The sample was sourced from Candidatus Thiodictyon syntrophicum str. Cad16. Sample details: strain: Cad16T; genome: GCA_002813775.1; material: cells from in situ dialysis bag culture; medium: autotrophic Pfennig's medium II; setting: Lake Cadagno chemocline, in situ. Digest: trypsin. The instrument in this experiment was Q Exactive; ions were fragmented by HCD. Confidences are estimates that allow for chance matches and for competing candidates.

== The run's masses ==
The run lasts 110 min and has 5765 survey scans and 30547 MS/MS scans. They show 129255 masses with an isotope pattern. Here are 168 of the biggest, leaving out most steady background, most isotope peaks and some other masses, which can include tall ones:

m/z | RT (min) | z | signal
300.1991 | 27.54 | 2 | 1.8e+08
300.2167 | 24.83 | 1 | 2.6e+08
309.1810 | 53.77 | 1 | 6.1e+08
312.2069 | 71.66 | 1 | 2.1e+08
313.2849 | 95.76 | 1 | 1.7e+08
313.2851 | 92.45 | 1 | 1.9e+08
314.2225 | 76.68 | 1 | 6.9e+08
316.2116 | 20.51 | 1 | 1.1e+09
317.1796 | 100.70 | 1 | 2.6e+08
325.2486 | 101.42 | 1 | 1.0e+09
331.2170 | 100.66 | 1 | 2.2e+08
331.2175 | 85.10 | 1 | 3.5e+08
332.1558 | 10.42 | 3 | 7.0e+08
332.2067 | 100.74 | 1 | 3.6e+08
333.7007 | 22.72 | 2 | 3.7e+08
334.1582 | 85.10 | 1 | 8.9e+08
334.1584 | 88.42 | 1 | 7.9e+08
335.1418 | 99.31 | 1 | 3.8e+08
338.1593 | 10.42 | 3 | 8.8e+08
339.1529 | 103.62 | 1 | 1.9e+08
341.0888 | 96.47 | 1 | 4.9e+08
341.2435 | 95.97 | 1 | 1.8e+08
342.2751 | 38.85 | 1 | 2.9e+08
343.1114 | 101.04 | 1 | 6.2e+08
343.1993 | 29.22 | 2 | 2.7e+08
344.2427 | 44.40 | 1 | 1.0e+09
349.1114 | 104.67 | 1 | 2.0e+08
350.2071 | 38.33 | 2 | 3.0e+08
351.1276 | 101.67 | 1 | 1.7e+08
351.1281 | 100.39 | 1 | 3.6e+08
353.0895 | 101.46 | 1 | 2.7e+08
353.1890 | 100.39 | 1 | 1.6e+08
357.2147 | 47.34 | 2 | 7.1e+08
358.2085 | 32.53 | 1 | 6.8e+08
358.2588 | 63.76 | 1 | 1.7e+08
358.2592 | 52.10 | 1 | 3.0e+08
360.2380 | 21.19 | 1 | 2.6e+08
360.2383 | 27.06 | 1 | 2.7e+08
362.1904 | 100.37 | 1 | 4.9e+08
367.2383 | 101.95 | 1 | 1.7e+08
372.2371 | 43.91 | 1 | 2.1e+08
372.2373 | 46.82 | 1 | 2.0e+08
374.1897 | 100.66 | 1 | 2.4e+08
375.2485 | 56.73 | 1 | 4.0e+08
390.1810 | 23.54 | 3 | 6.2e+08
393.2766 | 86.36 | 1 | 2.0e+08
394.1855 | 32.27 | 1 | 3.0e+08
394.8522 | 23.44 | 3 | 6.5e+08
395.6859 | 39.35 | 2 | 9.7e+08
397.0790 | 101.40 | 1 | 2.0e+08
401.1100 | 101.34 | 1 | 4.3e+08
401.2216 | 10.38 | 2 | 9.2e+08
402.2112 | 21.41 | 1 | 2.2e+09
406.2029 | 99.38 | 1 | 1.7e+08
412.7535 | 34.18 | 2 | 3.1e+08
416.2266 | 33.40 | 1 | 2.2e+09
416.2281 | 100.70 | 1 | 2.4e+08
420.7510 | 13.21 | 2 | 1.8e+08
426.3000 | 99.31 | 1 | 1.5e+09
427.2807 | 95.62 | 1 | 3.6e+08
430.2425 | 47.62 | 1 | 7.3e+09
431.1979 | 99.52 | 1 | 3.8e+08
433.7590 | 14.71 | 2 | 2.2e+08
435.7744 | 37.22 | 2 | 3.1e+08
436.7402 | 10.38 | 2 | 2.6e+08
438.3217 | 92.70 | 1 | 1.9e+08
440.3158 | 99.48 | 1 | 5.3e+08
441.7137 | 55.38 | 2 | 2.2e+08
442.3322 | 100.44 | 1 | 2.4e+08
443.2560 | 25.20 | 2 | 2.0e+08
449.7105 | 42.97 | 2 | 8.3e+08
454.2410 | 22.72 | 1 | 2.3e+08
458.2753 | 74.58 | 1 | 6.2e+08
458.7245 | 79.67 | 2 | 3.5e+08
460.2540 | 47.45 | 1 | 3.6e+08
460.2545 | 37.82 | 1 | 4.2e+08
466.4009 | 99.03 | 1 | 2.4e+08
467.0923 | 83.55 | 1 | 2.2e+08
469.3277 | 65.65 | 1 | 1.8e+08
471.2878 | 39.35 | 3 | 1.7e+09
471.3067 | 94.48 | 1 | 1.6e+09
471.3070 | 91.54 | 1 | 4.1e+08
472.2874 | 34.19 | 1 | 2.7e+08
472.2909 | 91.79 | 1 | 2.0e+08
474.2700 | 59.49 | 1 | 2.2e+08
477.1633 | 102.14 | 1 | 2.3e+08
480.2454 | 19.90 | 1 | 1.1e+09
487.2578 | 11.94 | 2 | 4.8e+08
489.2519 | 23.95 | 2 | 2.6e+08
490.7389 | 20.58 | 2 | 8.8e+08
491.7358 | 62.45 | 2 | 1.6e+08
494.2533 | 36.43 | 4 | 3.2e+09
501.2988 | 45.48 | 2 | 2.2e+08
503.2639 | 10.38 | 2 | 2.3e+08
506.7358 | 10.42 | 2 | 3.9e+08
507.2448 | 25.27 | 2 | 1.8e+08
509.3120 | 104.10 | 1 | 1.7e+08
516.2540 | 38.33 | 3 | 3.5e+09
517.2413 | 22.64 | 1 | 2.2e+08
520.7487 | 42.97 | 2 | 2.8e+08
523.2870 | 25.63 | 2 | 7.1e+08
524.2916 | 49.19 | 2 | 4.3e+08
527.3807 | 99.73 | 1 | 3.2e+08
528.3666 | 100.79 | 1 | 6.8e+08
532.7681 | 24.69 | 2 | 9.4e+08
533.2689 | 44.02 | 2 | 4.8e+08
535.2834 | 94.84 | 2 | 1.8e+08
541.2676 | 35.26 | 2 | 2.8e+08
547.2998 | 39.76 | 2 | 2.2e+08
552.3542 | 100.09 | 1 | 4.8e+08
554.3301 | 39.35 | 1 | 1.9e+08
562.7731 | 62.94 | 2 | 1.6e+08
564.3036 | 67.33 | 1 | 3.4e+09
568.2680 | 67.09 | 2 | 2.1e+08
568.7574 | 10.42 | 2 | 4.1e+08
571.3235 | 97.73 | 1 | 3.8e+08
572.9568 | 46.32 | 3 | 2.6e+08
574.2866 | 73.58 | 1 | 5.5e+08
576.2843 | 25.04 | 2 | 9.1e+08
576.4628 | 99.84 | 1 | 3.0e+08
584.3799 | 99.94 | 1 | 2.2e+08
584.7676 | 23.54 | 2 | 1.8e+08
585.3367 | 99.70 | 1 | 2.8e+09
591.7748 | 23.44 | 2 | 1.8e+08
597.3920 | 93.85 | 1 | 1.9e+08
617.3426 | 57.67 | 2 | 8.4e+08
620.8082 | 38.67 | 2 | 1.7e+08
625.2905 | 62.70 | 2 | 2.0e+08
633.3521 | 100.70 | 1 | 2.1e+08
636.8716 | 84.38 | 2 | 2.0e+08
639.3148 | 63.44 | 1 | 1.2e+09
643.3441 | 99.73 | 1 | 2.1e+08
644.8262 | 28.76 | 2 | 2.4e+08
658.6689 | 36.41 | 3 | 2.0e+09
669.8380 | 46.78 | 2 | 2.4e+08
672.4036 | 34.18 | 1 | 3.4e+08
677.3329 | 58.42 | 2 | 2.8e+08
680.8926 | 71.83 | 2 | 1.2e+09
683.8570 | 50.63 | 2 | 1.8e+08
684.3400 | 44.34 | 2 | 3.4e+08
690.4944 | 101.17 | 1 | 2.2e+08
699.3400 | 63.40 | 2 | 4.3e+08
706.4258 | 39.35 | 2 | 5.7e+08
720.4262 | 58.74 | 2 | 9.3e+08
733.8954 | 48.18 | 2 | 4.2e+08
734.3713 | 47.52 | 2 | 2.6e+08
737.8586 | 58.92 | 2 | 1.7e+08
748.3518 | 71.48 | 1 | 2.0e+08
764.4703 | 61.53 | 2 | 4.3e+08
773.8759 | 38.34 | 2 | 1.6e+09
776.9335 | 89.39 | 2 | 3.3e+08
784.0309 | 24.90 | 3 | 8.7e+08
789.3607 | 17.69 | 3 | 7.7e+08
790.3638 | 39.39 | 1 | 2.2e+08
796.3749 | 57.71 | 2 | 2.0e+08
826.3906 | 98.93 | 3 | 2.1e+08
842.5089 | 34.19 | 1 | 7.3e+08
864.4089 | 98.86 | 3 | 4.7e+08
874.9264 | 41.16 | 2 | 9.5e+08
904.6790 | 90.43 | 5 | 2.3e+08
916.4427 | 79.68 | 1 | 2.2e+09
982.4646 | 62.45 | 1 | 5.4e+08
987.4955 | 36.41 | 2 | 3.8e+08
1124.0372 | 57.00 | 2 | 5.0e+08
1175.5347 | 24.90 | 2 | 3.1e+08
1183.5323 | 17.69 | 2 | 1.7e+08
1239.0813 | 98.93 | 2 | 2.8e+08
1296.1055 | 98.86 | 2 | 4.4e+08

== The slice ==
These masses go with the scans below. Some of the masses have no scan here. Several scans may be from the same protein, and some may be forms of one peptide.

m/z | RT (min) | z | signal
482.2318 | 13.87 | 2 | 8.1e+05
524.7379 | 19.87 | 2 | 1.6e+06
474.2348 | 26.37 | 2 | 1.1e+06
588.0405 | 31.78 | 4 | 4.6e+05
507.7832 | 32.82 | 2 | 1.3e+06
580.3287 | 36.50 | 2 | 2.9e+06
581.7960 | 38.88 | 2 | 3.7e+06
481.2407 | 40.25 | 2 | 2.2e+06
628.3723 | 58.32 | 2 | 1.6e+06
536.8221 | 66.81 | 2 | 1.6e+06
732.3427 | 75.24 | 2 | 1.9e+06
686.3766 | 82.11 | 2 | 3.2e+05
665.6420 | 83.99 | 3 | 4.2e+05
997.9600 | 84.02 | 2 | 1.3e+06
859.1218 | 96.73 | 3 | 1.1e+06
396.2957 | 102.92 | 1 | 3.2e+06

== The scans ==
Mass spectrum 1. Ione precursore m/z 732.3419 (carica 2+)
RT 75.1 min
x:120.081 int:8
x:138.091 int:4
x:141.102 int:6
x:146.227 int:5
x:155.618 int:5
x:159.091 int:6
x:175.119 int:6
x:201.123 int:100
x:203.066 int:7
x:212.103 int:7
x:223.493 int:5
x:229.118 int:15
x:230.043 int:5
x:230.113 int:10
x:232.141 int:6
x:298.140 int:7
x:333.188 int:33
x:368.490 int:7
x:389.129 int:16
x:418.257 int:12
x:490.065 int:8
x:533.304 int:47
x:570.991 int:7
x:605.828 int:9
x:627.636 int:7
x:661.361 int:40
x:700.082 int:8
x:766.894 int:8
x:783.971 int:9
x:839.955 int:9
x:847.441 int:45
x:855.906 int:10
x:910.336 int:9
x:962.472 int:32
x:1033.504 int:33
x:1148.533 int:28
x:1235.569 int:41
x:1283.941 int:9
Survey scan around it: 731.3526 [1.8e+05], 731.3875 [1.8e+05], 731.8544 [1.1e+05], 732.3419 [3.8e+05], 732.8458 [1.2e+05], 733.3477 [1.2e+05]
Explained peaks: 175.12 is y1 +R, 232.14 is y2 +G, 333.19 is y3 +T, 533.30 is y5 +SL, 661.36 is y6 +Q, 847.44 is y7 +W, 962.47 is y8 +D, 1033.50 is y9 +A, 1148.53 is y10 +D, 1235.57 is y11 +S, 229.12 is b2 +DL, 298.14 is b3-H2O, 201.12 is a2, 203.07 is SD internal, 389.13 is SDAD internal, 159.09 is imm W
Candidate: DLSDADWQSLTGR - high, 99%
Protein: Uncharacterized protein (THSYN_09055, A0A2K8U6B5, Candidatus Thiodictyon)

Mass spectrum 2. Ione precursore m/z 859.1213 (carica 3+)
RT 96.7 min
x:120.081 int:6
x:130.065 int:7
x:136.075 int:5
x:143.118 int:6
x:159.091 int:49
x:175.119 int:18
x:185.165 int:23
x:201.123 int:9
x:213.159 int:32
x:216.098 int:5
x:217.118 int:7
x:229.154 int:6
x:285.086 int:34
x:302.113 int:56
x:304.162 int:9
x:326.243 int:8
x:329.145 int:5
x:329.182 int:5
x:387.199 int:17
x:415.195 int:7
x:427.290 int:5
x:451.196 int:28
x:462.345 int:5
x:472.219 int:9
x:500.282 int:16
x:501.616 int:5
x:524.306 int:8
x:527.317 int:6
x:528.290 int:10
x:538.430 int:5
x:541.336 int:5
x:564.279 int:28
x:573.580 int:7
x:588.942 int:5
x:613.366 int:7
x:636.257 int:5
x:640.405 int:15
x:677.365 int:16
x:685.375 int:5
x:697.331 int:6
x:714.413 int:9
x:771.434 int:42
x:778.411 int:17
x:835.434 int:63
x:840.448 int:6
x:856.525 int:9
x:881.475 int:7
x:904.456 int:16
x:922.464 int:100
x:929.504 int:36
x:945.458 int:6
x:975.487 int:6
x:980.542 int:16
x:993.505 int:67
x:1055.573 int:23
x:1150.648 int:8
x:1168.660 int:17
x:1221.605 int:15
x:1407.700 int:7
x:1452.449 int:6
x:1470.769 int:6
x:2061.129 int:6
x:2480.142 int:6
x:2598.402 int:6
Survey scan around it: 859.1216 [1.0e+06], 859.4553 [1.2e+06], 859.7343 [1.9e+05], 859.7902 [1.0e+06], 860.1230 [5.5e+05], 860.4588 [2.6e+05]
Explained peaks: 175.12 is y1 +R, 304.16 is y2 +E, 451.20 is y3 +M(+15.99), 564.28 is y4 +L, 677.37 is y5 +L, 778.41 is y6 +T, 835.43 is y7 +G, 922.46 is y8 +S, 993.51 is y9 +A, 1221.61 is y11 +DL, 1407.70 is y12 +W, 213.16 is b2 +VL, 326.24 is b3 +L, 427.29 is b4 +T, 541.34 is b5 +N, 640.41 is b6 +V, 1055.57 is b11, 1168.66 is b12 +I, 387.20 is y3-CH4SO, 500.28 is y4-CH4SO, 613.37 is y5-CH4SO, 714.41 is y6-CH4SO, 771.43 is y7-CH4SO, 904.46 is y8-H2O, 929.50 is y9-CH4SO, 975.49 is y9-H2O, 524.31 is b5-NH3, 881.48 is b9-H2O, 980.54 is b10-H2O, 1150.65 is b12-H2O, 185.17 is a2, 216.10 is TN internal, 302.11 is WD internal, 329.15 is NVD internal, 329.18 is LTN internal, 415.20 is IWD internal, 472.22 is GIWD internal, 159.09 is imm W
Candidate: VLLTNVDGSVGIWDLASGTLLM(+15.99)ER - high, 99%
Protein: Uncharacterized protein (THSYN_09055, A0A2K8U6B5, Candidatus Thiodictyon)

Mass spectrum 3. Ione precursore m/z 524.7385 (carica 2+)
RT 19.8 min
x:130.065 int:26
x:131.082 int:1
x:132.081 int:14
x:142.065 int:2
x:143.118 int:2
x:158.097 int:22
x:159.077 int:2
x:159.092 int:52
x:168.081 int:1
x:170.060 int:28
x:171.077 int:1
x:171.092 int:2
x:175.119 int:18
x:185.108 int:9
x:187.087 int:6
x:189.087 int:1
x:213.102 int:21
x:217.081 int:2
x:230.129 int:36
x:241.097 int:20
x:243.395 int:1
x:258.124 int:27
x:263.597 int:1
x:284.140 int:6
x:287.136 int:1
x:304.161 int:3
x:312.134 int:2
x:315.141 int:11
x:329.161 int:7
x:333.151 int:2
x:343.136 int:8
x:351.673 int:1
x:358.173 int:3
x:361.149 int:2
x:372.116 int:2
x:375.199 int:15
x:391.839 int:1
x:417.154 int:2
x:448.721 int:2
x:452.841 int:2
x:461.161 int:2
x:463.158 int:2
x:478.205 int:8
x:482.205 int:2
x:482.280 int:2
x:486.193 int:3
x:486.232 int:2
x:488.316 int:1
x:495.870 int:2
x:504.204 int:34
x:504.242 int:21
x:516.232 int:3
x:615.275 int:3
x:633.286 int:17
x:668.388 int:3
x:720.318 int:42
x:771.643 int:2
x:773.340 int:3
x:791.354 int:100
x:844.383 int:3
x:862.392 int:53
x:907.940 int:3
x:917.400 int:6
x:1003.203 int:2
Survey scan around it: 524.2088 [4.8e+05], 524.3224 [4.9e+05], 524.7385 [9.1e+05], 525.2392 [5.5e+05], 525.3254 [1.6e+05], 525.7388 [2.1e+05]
Explained peaks: 175.12 is y1 +R, 304.16 is y2 +E, 375.20 is y3 +A, 504.24 is y4 +E, 633.29 is y5 +E, 720.32 is y6 +S, 791.35 is y7 +A, 862.39 is y8 +A, 258.12 is b2 +WA, 329.16 is b3 +A, 287.14 is y2-NH3, 358.17 is y3-NH3, 486.23 is y4-H2O, 615.28 is y5-H2O, 773.34 is y7-H2O, 844.38 is y8-H2O, 230.13 is a2, 131.08 is AS-CO internal, 159.08 is AS internal, 189.09 is SE-CO internal, 217.08 is SE internal, 159.09 is imm W
Candidate: WAASEEAER - high, 99%
Protein: Uncharacterized protein (THSYN_09055, A0A2K8U6B5, Candidatus Thiodictyon)

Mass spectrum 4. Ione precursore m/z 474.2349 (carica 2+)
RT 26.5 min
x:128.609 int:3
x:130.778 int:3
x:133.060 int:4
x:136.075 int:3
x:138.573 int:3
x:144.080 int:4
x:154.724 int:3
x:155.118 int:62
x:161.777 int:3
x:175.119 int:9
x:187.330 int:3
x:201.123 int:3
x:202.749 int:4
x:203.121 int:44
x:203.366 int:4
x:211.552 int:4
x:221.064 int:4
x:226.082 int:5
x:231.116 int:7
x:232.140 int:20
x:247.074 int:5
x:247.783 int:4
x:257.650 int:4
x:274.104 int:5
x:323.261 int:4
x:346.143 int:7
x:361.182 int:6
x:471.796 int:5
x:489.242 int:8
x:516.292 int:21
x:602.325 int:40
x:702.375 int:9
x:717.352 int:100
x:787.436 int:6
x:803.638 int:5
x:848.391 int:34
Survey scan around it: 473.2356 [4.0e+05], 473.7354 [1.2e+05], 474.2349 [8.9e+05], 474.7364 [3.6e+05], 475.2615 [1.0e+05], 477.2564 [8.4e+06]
Explained peaks: 175.12 is y1 +R, 232.14 is y2 +G, 361.18 is y3 +E, 489.24 is y4 +Q, 602.33 is y5 +L, 717.35 is y6 +D, 848.39 is y7 +M, 231.12 is b2 +VM, 346.14 is b3 +D, 203.12 is a2, 247.07 is MD internal
Candidate: VMDLQEGR - high, 99%
Protein: Uncharacterized protein (THSYN_09055, A0A2K8U6B5, Candidatus Thiodictyon)

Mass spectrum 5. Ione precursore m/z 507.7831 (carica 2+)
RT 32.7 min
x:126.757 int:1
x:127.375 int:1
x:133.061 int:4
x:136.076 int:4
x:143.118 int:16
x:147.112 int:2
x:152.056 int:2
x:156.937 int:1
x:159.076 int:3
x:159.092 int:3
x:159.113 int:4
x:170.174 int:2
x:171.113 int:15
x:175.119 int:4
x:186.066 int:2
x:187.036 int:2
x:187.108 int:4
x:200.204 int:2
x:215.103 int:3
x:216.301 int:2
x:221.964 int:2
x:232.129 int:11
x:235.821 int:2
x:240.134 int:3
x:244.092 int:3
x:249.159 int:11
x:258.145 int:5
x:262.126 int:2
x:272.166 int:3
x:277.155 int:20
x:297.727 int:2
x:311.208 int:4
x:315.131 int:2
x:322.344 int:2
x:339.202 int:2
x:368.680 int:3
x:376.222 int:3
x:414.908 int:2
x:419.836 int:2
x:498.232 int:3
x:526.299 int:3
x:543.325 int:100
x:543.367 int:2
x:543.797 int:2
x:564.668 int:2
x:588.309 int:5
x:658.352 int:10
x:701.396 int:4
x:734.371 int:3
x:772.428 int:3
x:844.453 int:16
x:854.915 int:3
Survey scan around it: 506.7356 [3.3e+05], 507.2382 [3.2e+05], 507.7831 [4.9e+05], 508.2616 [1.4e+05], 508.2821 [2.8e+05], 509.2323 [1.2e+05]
Explained peaks: 175.12 is y1 +R, 543.33 is y5, 272.17 is y5^2+, 658.35 is y6 +D, 844.45 is y8 +SV, 171.11 is b2 +VA, 258.15 is b3 +S, 526.30 is y5-NH3, 240.13 is b3-H2O, 339.20 is b4-H2O, 143.12 is a2, 159.08 is AS internal, 159.11 is SV-CO internal, 187.11 is SV internal, 215.10 is VD internal
Candidate: VASVDPGTLR - high, 99%
Protein: YciK family oxidoreductase (THSYN_16605, A0A2K8U9Y7, Candidatus Thiodictyon)

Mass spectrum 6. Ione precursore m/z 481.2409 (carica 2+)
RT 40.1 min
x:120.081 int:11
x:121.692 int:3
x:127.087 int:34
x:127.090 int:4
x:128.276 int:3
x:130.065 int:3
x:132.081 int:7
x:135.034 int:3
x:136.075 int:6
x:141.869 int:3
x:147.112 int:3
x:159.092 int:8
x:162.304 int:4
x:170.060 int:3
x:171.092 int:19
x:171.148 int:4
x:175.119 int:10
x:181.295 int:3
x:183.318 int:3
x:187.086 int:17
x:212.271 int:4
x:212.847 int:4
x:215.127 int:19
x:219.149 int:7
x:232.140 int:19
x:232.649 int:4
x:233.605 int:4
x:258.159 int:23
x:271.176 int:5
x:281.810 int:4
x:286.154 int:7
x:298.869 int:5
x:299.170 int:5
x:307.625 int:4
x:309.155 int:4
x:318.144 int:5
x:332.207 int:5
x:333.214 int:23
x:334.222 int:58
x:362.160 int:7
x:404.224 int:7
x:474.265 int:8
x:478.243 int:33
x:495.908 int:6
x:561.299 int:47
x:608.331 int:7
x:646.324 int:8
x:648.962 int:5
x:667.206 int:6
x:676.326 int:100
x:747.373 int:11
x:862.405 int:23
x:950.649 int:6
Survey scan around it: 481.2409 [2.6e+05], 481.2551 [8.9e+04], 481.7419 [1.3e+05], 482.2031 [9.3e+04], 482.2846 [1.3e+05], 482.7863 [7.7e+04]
Explained peaks: 175.12 is y1 +R, 232.14 is y2 +G, 474.27 is y4 +LE, 561.30 is y5 +S, 676.33 is y6 +D, 862.41 is y7 +W, 286.15 is b2 +VW, 258.16 is a2, 159.09 is imm W
Candidate: VWDSLEGR - high, 99%
Protein: Uncharacterized protein (THSYN_09055, A0A2K8U6B5, Candidatus Thiodictyon)

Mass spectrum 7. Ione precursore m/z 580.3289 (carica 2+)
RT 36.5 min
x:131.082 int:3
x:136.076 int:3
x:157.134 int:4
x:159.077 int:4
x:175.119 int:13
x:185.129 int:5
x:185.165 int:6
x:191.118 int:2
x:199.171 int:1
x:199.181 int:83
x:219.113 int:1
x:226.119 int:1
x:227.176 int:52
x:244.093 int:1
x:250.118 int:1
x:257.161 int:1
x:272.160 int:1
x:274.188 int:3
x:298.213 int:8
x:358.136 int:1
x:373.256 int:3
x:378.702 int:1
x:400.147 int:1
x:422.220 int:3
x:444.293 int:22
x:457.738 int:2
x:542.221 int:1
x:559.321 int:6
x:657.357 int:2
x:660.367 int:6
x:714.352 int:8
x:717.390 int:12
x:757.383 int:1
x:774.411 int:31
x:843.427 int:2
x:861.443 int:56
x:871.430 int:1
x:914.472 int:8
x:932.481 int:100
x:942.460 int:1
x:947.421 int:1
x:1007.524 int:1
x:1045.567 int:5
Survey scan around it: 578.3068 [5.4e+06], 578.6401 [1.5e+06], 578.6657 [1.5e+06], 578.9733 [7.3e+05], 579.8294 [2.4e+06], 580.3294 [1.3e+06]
Explained peaks: 175.12 is y1 +R, 274.19 is y2 +V, 373.26 is y3 +V, 444.29 is y4 +A, 559.32 is y5 +D, 660.37 is y6 +T, 717.39 is y7 +G, 774.41 is y8 +G, 861.44 is y9 +S, 932.48 is y10 +A, 1045.57 is y11 +L, 227.18 is b2 +LL, 298.21 is b3 +A, 257.16 is y2-NH3, 757.38 is y8-NH3, 378.70 is y8-H2O^2+, 843.43 is y9-H2O, 422.22 is y9-H2O^2+, 914.47 is y10-H2O, 457.74 is y10-H2O^2+, 199.18 is a2, 131.08 is AS-CO internal, 157.13 is LA-CO internal, 159.08 is AS internal, 185.13 is LA internal, 272.16 is LAS internal
Candidate: LLASGGTDAVVR isolated at M+1 - high, 99%
Protein: Uncharacterized protein (THSYN_09055, A0A2K8U6B5, Candidatus Thiodictyon)

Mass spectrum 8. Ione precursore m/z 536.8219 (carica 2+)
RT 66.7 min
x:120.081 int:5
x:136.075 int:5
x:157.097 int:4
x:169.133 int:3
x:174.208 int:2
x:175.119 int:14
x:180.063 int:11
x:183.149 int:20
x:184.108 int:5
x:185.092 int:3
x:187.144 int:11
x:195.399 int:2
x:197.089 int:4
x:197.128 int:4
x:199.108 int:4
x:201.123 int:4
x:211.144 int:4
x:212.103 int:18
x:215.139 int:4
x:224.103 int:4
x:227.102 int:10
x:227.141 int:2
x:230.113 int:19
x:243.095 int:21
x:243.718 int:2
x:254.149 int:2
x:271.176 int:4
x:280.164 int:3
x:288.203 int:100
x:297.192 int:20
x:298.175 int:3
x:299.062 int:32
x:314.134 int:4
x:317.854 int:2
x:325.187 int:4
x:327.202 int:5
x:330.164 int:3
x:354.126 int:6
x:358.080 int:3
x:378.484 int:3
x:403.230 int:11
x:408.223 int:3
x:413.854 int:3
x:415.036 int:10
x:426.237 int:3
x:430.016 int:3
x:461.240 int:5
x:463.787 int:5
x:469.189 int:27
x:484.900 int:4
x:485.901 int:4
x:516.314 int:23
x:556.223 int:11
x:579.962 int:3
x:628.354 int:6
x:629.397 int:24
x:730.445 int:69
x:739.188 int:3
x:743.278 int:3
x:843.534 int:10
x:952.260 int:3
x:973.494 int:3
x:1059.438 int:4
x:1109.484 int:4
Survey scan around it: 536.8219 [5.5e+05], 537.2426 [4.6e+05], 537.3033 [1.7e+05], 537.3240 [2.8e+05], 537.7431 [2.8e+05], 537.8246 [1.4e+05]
Explained peaks: 175.12 is y1 +R, 288.20 is y2 +I, 403.23 is y3 +D, 516.31 is y4 +I, 629.40 is y5 +L, 730.45 is y6 +T, 843.53 is y7 +L, 230.11 is b3 +AGT, 271.18 is y2-NH3, 463.79 is y8-H2O^2+, 212.10 is b3-H2O, 325.19 is b4-H2O, 426.24 is b5-H2O, 187.14 is TL-CO internal, 197.13 is TL-H2O internal, 215.14 is TL internal
Candidate: AGTLTLIDIR - high, 99%
Protein: Sulfurtransferase (THSYN_19520, A0A2K8UBG1, Candidatus Thiodictyon)

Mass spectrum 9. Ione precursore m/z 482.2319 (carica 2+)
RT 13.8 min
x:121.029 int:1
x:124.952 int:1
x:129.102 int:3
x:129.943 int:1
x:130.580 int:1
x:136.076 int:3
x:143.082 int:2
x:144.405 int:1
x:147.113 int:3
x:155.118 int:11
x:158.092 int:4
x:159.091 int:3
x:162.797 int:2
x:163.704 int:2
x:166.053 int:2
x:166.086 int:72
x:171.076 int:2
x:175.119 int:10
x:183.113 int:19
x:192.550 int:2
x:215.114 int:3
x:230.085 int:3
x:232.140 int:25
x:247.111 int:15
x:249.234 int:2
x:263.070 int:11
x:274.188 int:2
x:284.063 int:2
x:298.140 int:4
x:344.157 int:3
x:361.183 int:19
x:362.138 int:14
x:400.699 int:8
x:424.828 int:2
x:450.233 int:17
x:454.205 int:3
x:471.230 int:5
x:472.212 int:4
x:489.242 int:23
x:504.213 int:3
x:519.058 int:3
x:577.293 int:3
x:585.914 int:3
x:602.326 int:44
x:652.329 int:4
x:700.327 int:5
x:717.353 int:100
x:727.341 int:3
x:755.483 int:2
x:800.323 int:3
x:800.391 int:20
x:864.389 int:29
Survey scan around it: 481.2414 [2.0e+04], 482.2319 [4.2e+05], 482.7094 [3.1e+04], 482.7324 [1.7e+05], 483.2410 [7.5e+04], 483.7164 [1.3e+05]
Against scan 4, this peptide measures about 15.99 Da heavier. Shared peaks include scan 4's y1, y2, y3, y4, y5 and y6. Shifted by that mass: that scan's b2 to 247.11, b3 to 362.14, y7 to 864.39.
Explained peaks: 175.12 is y1 +R, 232.14 is y2 +G, 361.18 is y3 +E, 489.24 is y4 +Q, 602.33 is y5 +L, 717.35 is y6 +D, 864.39 is y7 +M(+15.99), 247.11 is b2 +VM(+15.99), 362.14 is b3 +D, 158.09 is y1-NH3, 215.11 is y2-NH3, 344.16 is y3-NH3, 471.23 is y4-H2O, 472.21 is y4-NH3, 700.33 is y6-NH3, 800.39 is y7-CH4SO, 183.11 is b2-CH4SO, 298.14 is b3-CH4SO, 450.23 is p-CH4SO^2+, 263.07 is M(+15.99)D internal, 504.21 is M(+15.99)DLQ internal
Candidate: VM(+15.99)DLQEGR - high, 99%
Protein: Uncharacterized protein (THSYN_09055, A0A2K8U6B5, Candidatus Thiodictyon)

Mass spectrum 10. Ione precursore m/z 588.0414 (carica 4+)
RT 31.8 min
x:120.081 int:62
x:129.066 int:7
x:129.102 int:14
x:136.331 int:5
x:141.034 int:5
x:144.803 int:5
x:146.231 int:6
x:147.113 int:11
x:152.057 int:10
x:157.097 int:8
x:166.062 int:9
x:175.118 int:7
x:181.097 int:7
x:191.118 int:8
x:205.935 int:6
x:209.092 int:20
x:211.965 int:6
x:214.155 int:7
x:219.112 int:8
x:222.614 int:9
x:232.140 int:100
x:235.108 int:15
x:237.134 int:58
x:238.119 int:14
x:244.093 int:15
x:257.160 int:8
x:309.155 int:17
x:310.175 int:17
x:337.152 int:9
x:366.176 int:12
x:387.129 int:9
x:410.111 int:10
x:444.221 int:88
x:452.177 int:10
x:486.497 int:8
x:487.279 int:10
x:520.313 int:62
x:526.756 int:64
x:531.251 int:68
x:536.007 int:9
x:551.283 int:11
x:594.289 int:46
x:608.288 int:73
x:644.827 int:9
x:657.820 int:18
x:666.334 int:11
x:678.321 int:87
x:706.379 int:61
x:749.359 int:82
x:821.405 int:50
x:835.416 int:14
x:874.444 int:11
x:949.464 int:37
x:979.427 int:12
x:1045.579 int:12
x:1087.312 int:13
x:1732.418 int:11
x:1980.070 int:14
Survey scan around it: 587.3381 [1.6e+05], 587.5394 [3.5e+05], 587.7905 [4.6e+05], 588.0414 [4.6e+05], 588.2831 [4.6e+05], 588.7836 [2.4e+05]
Explained peaks: 175.12 is y1 +R, 232.14 is y2 +G, 444.22 is y4 +PD, 222.61 is y4^2+, 531.25 is y5 +S, 678.32 is y6 +F, 749.36 is y7 +A, 237.13 is b2 +VH, 487.28 is b4 +HI, 526.76 is b9^2+, 608.29 is b10^2+ +Y, 657.82 is b11^2+ +V, 835.42 is b15^2+, 366.18 is y7-H2O^2+, 129.10 is GV-CO internal, 157.10 is GV internal, 191.12 is AF-CO internal, 219.11 is AF internal, 235.11 is FS internal, 120.08 is imm F
Candidate: VHHIEGHNQYVQGVAFSPDGR isolated at M+2 - high, 99%
Protein: Uncharacterized protein (THSYN_09055, A0A2K8U6B5, Candidatus Thiodictyon)

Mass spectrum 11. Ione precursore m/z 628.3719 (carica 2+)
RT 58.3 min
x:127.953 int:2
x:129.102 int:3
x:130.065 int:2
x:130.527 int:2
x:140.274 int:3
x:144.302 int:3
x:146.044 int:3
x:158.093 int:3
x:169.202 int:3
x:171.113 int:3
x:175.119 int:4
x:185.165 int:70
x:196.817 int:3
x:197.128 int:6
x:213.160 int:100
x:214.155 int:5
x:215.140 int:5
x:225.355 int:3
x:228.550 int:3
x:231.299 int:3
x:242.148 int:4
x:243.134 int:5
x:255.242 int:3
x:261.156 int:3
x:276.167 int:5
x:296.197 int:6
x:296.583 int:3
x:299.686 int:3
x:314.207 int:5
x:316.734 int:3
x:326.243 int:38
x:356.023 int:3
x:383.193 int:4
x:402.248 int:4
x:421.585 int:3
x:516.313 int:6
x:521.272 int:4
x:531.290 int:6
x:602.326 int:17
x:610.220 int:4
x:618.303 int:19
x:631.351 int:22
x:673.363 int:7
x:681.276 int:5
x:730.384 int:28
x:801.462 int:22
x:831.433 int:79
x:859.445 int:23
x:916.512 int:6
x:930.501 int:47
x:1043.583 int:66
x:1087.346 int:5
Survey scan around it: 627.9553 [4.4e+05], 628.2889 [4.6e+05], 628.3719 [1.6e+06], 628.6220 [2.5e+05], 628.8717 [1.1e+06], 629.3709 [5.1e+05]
Explained peaks: 175.12 is y1 +R, 402.25 is y4 +GLG, 531.29 is y5 +E, 602.33 is y6 +A, 673.36 is y7 +A, 730.38 is y8 +G, 831.43 is y9 +T, 930.50 is y10 +V, 1043.58 is y11 +L, 213.16 is b2 +IV, 326.24 is b3 +L, 158.09 is y1-NH3, 185.17 is a2, 171.11 is GL internal, 296.20 is LVT-H2O internal, 314.21 is LVT internal
Candidate: IVLVTGAAEGLGR - high, 99%
Protein: YciK family oxidoreductase (THSYN_16605, A0A2K8U9Y7, Candidatus Thiodictyon)

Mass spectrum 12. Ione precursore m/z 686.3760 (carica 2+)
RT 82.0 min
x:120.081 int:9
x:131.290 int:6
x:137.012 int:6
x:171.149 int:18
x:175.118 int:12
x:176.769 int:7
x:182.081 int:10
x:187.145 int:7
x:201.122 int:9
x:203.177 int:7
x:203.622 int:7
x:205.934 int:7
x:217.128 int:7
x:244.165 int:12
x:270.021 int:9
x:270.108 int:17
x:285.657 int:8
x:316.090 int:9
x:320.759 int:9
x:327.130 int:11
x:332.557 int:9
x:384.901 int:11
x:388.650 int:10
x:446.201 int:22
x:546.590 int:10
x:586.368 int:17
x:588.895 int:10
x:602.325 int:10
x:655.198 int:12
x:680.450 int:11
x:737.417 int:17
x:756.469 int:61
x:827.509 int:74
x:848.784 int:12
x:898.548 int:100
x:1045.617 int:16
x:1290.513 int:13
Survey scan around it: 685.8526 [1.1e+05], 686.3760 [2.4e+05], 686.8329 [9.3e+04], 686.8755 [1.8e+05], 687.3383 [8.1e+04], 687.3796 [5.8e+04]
Explained peaks: 175.12 is y1 +R, 586.37 is y5, 756.47 is y7 +AV, 827.51 is y8 +A, 898.55 is y9 +A, 1045.62 is y10 +F, 270.11 is b3 +GPD, 327.13 is b4 +G, 120.08 is imm F
Candidate: GPDGFAAAVLAQVR - high, 99%
Protein: Sulfurtransferase (THSYN_19520, A0A2K8UBG1, Candidatus Thiodictyon)

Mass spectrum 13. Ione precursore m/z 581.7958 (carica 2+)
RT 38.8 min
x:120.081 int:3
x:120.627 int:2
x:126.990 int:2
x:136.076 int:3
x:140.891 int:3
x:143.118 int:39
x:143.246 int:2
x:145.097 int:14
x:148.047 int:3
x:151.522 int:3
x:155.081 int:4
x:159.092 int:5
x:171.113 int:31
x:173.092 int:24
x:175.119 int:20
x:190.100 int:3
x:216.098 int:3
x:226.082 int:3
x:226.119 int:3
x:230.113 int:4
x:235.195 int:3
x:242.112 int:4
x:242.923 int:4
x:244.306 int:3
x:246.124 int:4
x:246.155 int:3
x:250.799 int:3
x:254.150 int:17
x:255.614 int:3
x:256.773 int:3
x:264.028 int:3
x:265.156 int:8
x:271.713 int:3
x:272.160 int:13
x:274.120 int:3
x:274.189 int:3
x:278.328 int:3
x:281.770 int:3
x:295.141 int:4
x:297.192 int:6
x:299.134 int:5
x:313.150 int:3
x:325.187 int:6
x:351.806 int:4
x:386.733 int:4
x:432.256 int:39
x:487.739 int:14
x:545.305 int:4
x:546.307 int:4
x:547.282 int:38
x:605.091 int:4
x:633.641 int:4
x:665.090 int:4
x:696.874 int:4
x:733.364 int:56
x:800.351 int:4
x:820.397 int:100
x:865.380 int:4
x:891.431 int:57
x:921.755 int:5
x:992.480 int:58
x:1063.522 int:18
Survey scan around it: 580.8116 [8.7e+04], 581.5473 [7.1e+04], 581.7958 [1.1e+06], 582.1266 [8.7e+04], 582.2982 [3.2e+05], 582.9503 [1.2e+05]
Explained peaks: 175.12 is y1 +R, 274.19 is y2 +V, 432.26 is y4 +SA, 547.28 is y5 +D, 733.36 is y6 +W, 820.40 is y7 +S, 891.43 is y8 +A, 992.48 is y9 +T, 1063.52 is y10 +A, 171.11 is b2 +VA, 272.16 is b3 +T, 487.74 is y9-H2O^2+, 254.15 is b3-H2O, 325.19 is b4-H2O, 800.35 is b8-H2O, 143.12 is a2, 145.10 is AT-CO internal, 155.08 is AT-H2O internal, 173.09 is AT internal, 246.12 is SW-CO internal, 274.12 is SW internal, 159.09 is imm W
Candidate: VATASWDSAVR - high, 99%
Protein: Uncharacterized protein (THSYN_09055, A0A2K8U6B5, Candidatus Thiodictyon)

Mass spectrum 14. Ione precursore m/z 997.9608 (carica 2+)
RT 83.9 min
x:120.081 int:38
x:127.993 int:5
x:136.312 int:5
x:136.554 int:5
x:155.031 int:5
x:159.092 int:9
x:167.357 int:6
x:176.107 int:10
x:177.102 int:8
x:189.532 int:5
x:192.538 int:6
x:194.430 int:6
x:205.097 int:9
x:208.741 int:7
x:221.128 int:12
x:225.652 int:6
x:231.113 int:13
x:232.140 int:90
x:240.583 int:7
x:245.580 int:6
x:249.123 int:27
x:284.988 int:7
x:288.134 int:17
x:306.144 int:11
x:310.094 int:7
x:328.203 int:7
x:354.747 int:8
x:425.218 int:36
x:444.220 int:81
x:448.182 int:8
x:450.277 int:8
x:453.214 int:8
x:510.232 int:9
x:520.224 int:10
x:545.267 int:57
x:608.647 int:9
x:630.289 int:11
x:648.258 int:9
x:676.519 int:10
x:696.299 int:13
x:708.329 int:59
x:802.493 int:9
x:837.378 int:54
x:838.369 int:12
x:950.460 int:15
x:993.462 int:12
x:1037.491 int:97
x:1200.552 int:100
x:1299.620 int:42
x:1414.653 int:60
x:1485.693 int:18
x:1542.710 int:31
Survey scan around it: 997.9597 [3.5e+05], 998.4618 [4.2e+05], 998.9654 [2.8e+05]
Explained peaks: 232.14 is y2 +GR, 444.22 is y4 +PD, 545.27 is y5 +T, 708.33 is y6 +Y, 837.38 is y7 +E, 950.46 is y8 +L, 1037.49 is y9 +S, 1200.55 is y10 +Y, 1299.62 is y11 +V, 1414.65 is y12 +D, 1485.69 is y13 +A, 1542.71 is y14 +G, 249.12 is b2 +FT, 306.14 is b3 +G, 453.21 is b4 +F, 510.23 is b5 +G, 696.30 is b7 +AD, 231.11 is b2-H2O, 288.13 is b3-H2O, 221.13 is a2, 425.22 is a4, 177.10 is GF-CO internal, 205.10 is GF internal, 120.08 is imm F
Candidate: FTGFGADVYSLEYTPDGR - high, 99%
Protein: Uncharacterized protein (THSYN_09055, A0A2K8U6B5, Candidatus Thiodictyon)

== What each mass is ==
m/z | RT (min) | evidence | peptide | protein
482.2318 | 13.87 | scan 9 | VM(+15.99)DLQEGR | Uncharacterized protein (A0A2K8U6B5)
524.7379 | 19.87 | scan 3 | WAASEEAER | Uncharacterized protein (A0A2K8U6B5)
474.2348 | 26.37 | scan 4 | VMDLQEGR | Uncharacterized protein (A0A2K8U6B5)
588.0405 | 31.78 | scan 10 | VHHIEGHNQYVQGVAFSPDGR isolated at M+2 | Uncharacterized protein (A0A2K8U6B5)
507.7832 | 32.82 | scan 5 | VASVDPGTLR | YciK family oxidoreductase (A0A2K8U9Y7)
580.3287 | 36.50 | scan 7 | LLASGGTDAVVR isolated at M+1 | Uncharacterized protein (A0A2K8U6B5)
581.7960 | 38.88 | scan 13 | VATASWDSAVR | Uncharacterized protein (A0A2K8U6B5)
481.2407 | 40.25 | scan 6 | VWDSLEGR | Uncharacterized protein (A0A2K8U6B5)
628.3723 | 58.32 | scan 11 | IVLVTGAAEGLGR | YciK family oxidoreductase (A0A2K8U9Y7)
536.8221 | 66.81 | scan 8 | AGTLTLIDIR | Sulfurtransferase (A0A2K8UBG1)
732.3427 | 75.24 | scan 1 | DLSDADWQSLTGR | Uncharacterized protein (A0A2K8U6B5)
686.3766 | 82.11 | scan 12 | GPDGFAAAVLAQVR | Sulfurtransferase (A0A2K8UBG1)
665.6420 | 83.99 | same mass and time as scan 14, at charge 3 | FTGFGADVYSLEYTPDGR | Uncharacterized protein (A0A2K8U6B5)
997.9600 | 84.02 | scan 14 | FTGFGADVYSLEYTPDGR | Uncharacterized protein (A0A2K8U6B5)
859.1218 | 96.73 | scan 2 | VLLTNVDGSVGIWDLASGTLLM(+15.99)ER | Uncharacterized protein (A0A2K8U6B5)
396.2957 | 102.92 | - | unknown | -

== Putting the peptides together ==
- Scans 1, 2, 3, 4, 6, 7, 9, 10, 13 and 14: 9 peptides of Uncharacterized protein (THSYN_09055, A0A2K8U6B5, Candidatus Thiodictyon). These scans cover residues 29-47, 70-89, 132-152, 196-219, 261-278 and 295-316 of its 343 residues.
- Scans 5 and 11: 2 peptides of YciK family oxidoreductase (THSYN_16605, A0A2K8U9Y7, Candidatus Thiodictyon). These scans cover residues 14-26 and 191-200 of its 236 residues.
- Scans 8 and 12: 2 peptides of Sulfurtransferase (THSYN_19520, A0A2K8UBG1, Candidatus Thiodictyon). These scans cover residues 59-68 and 92-105 of its 166 residues.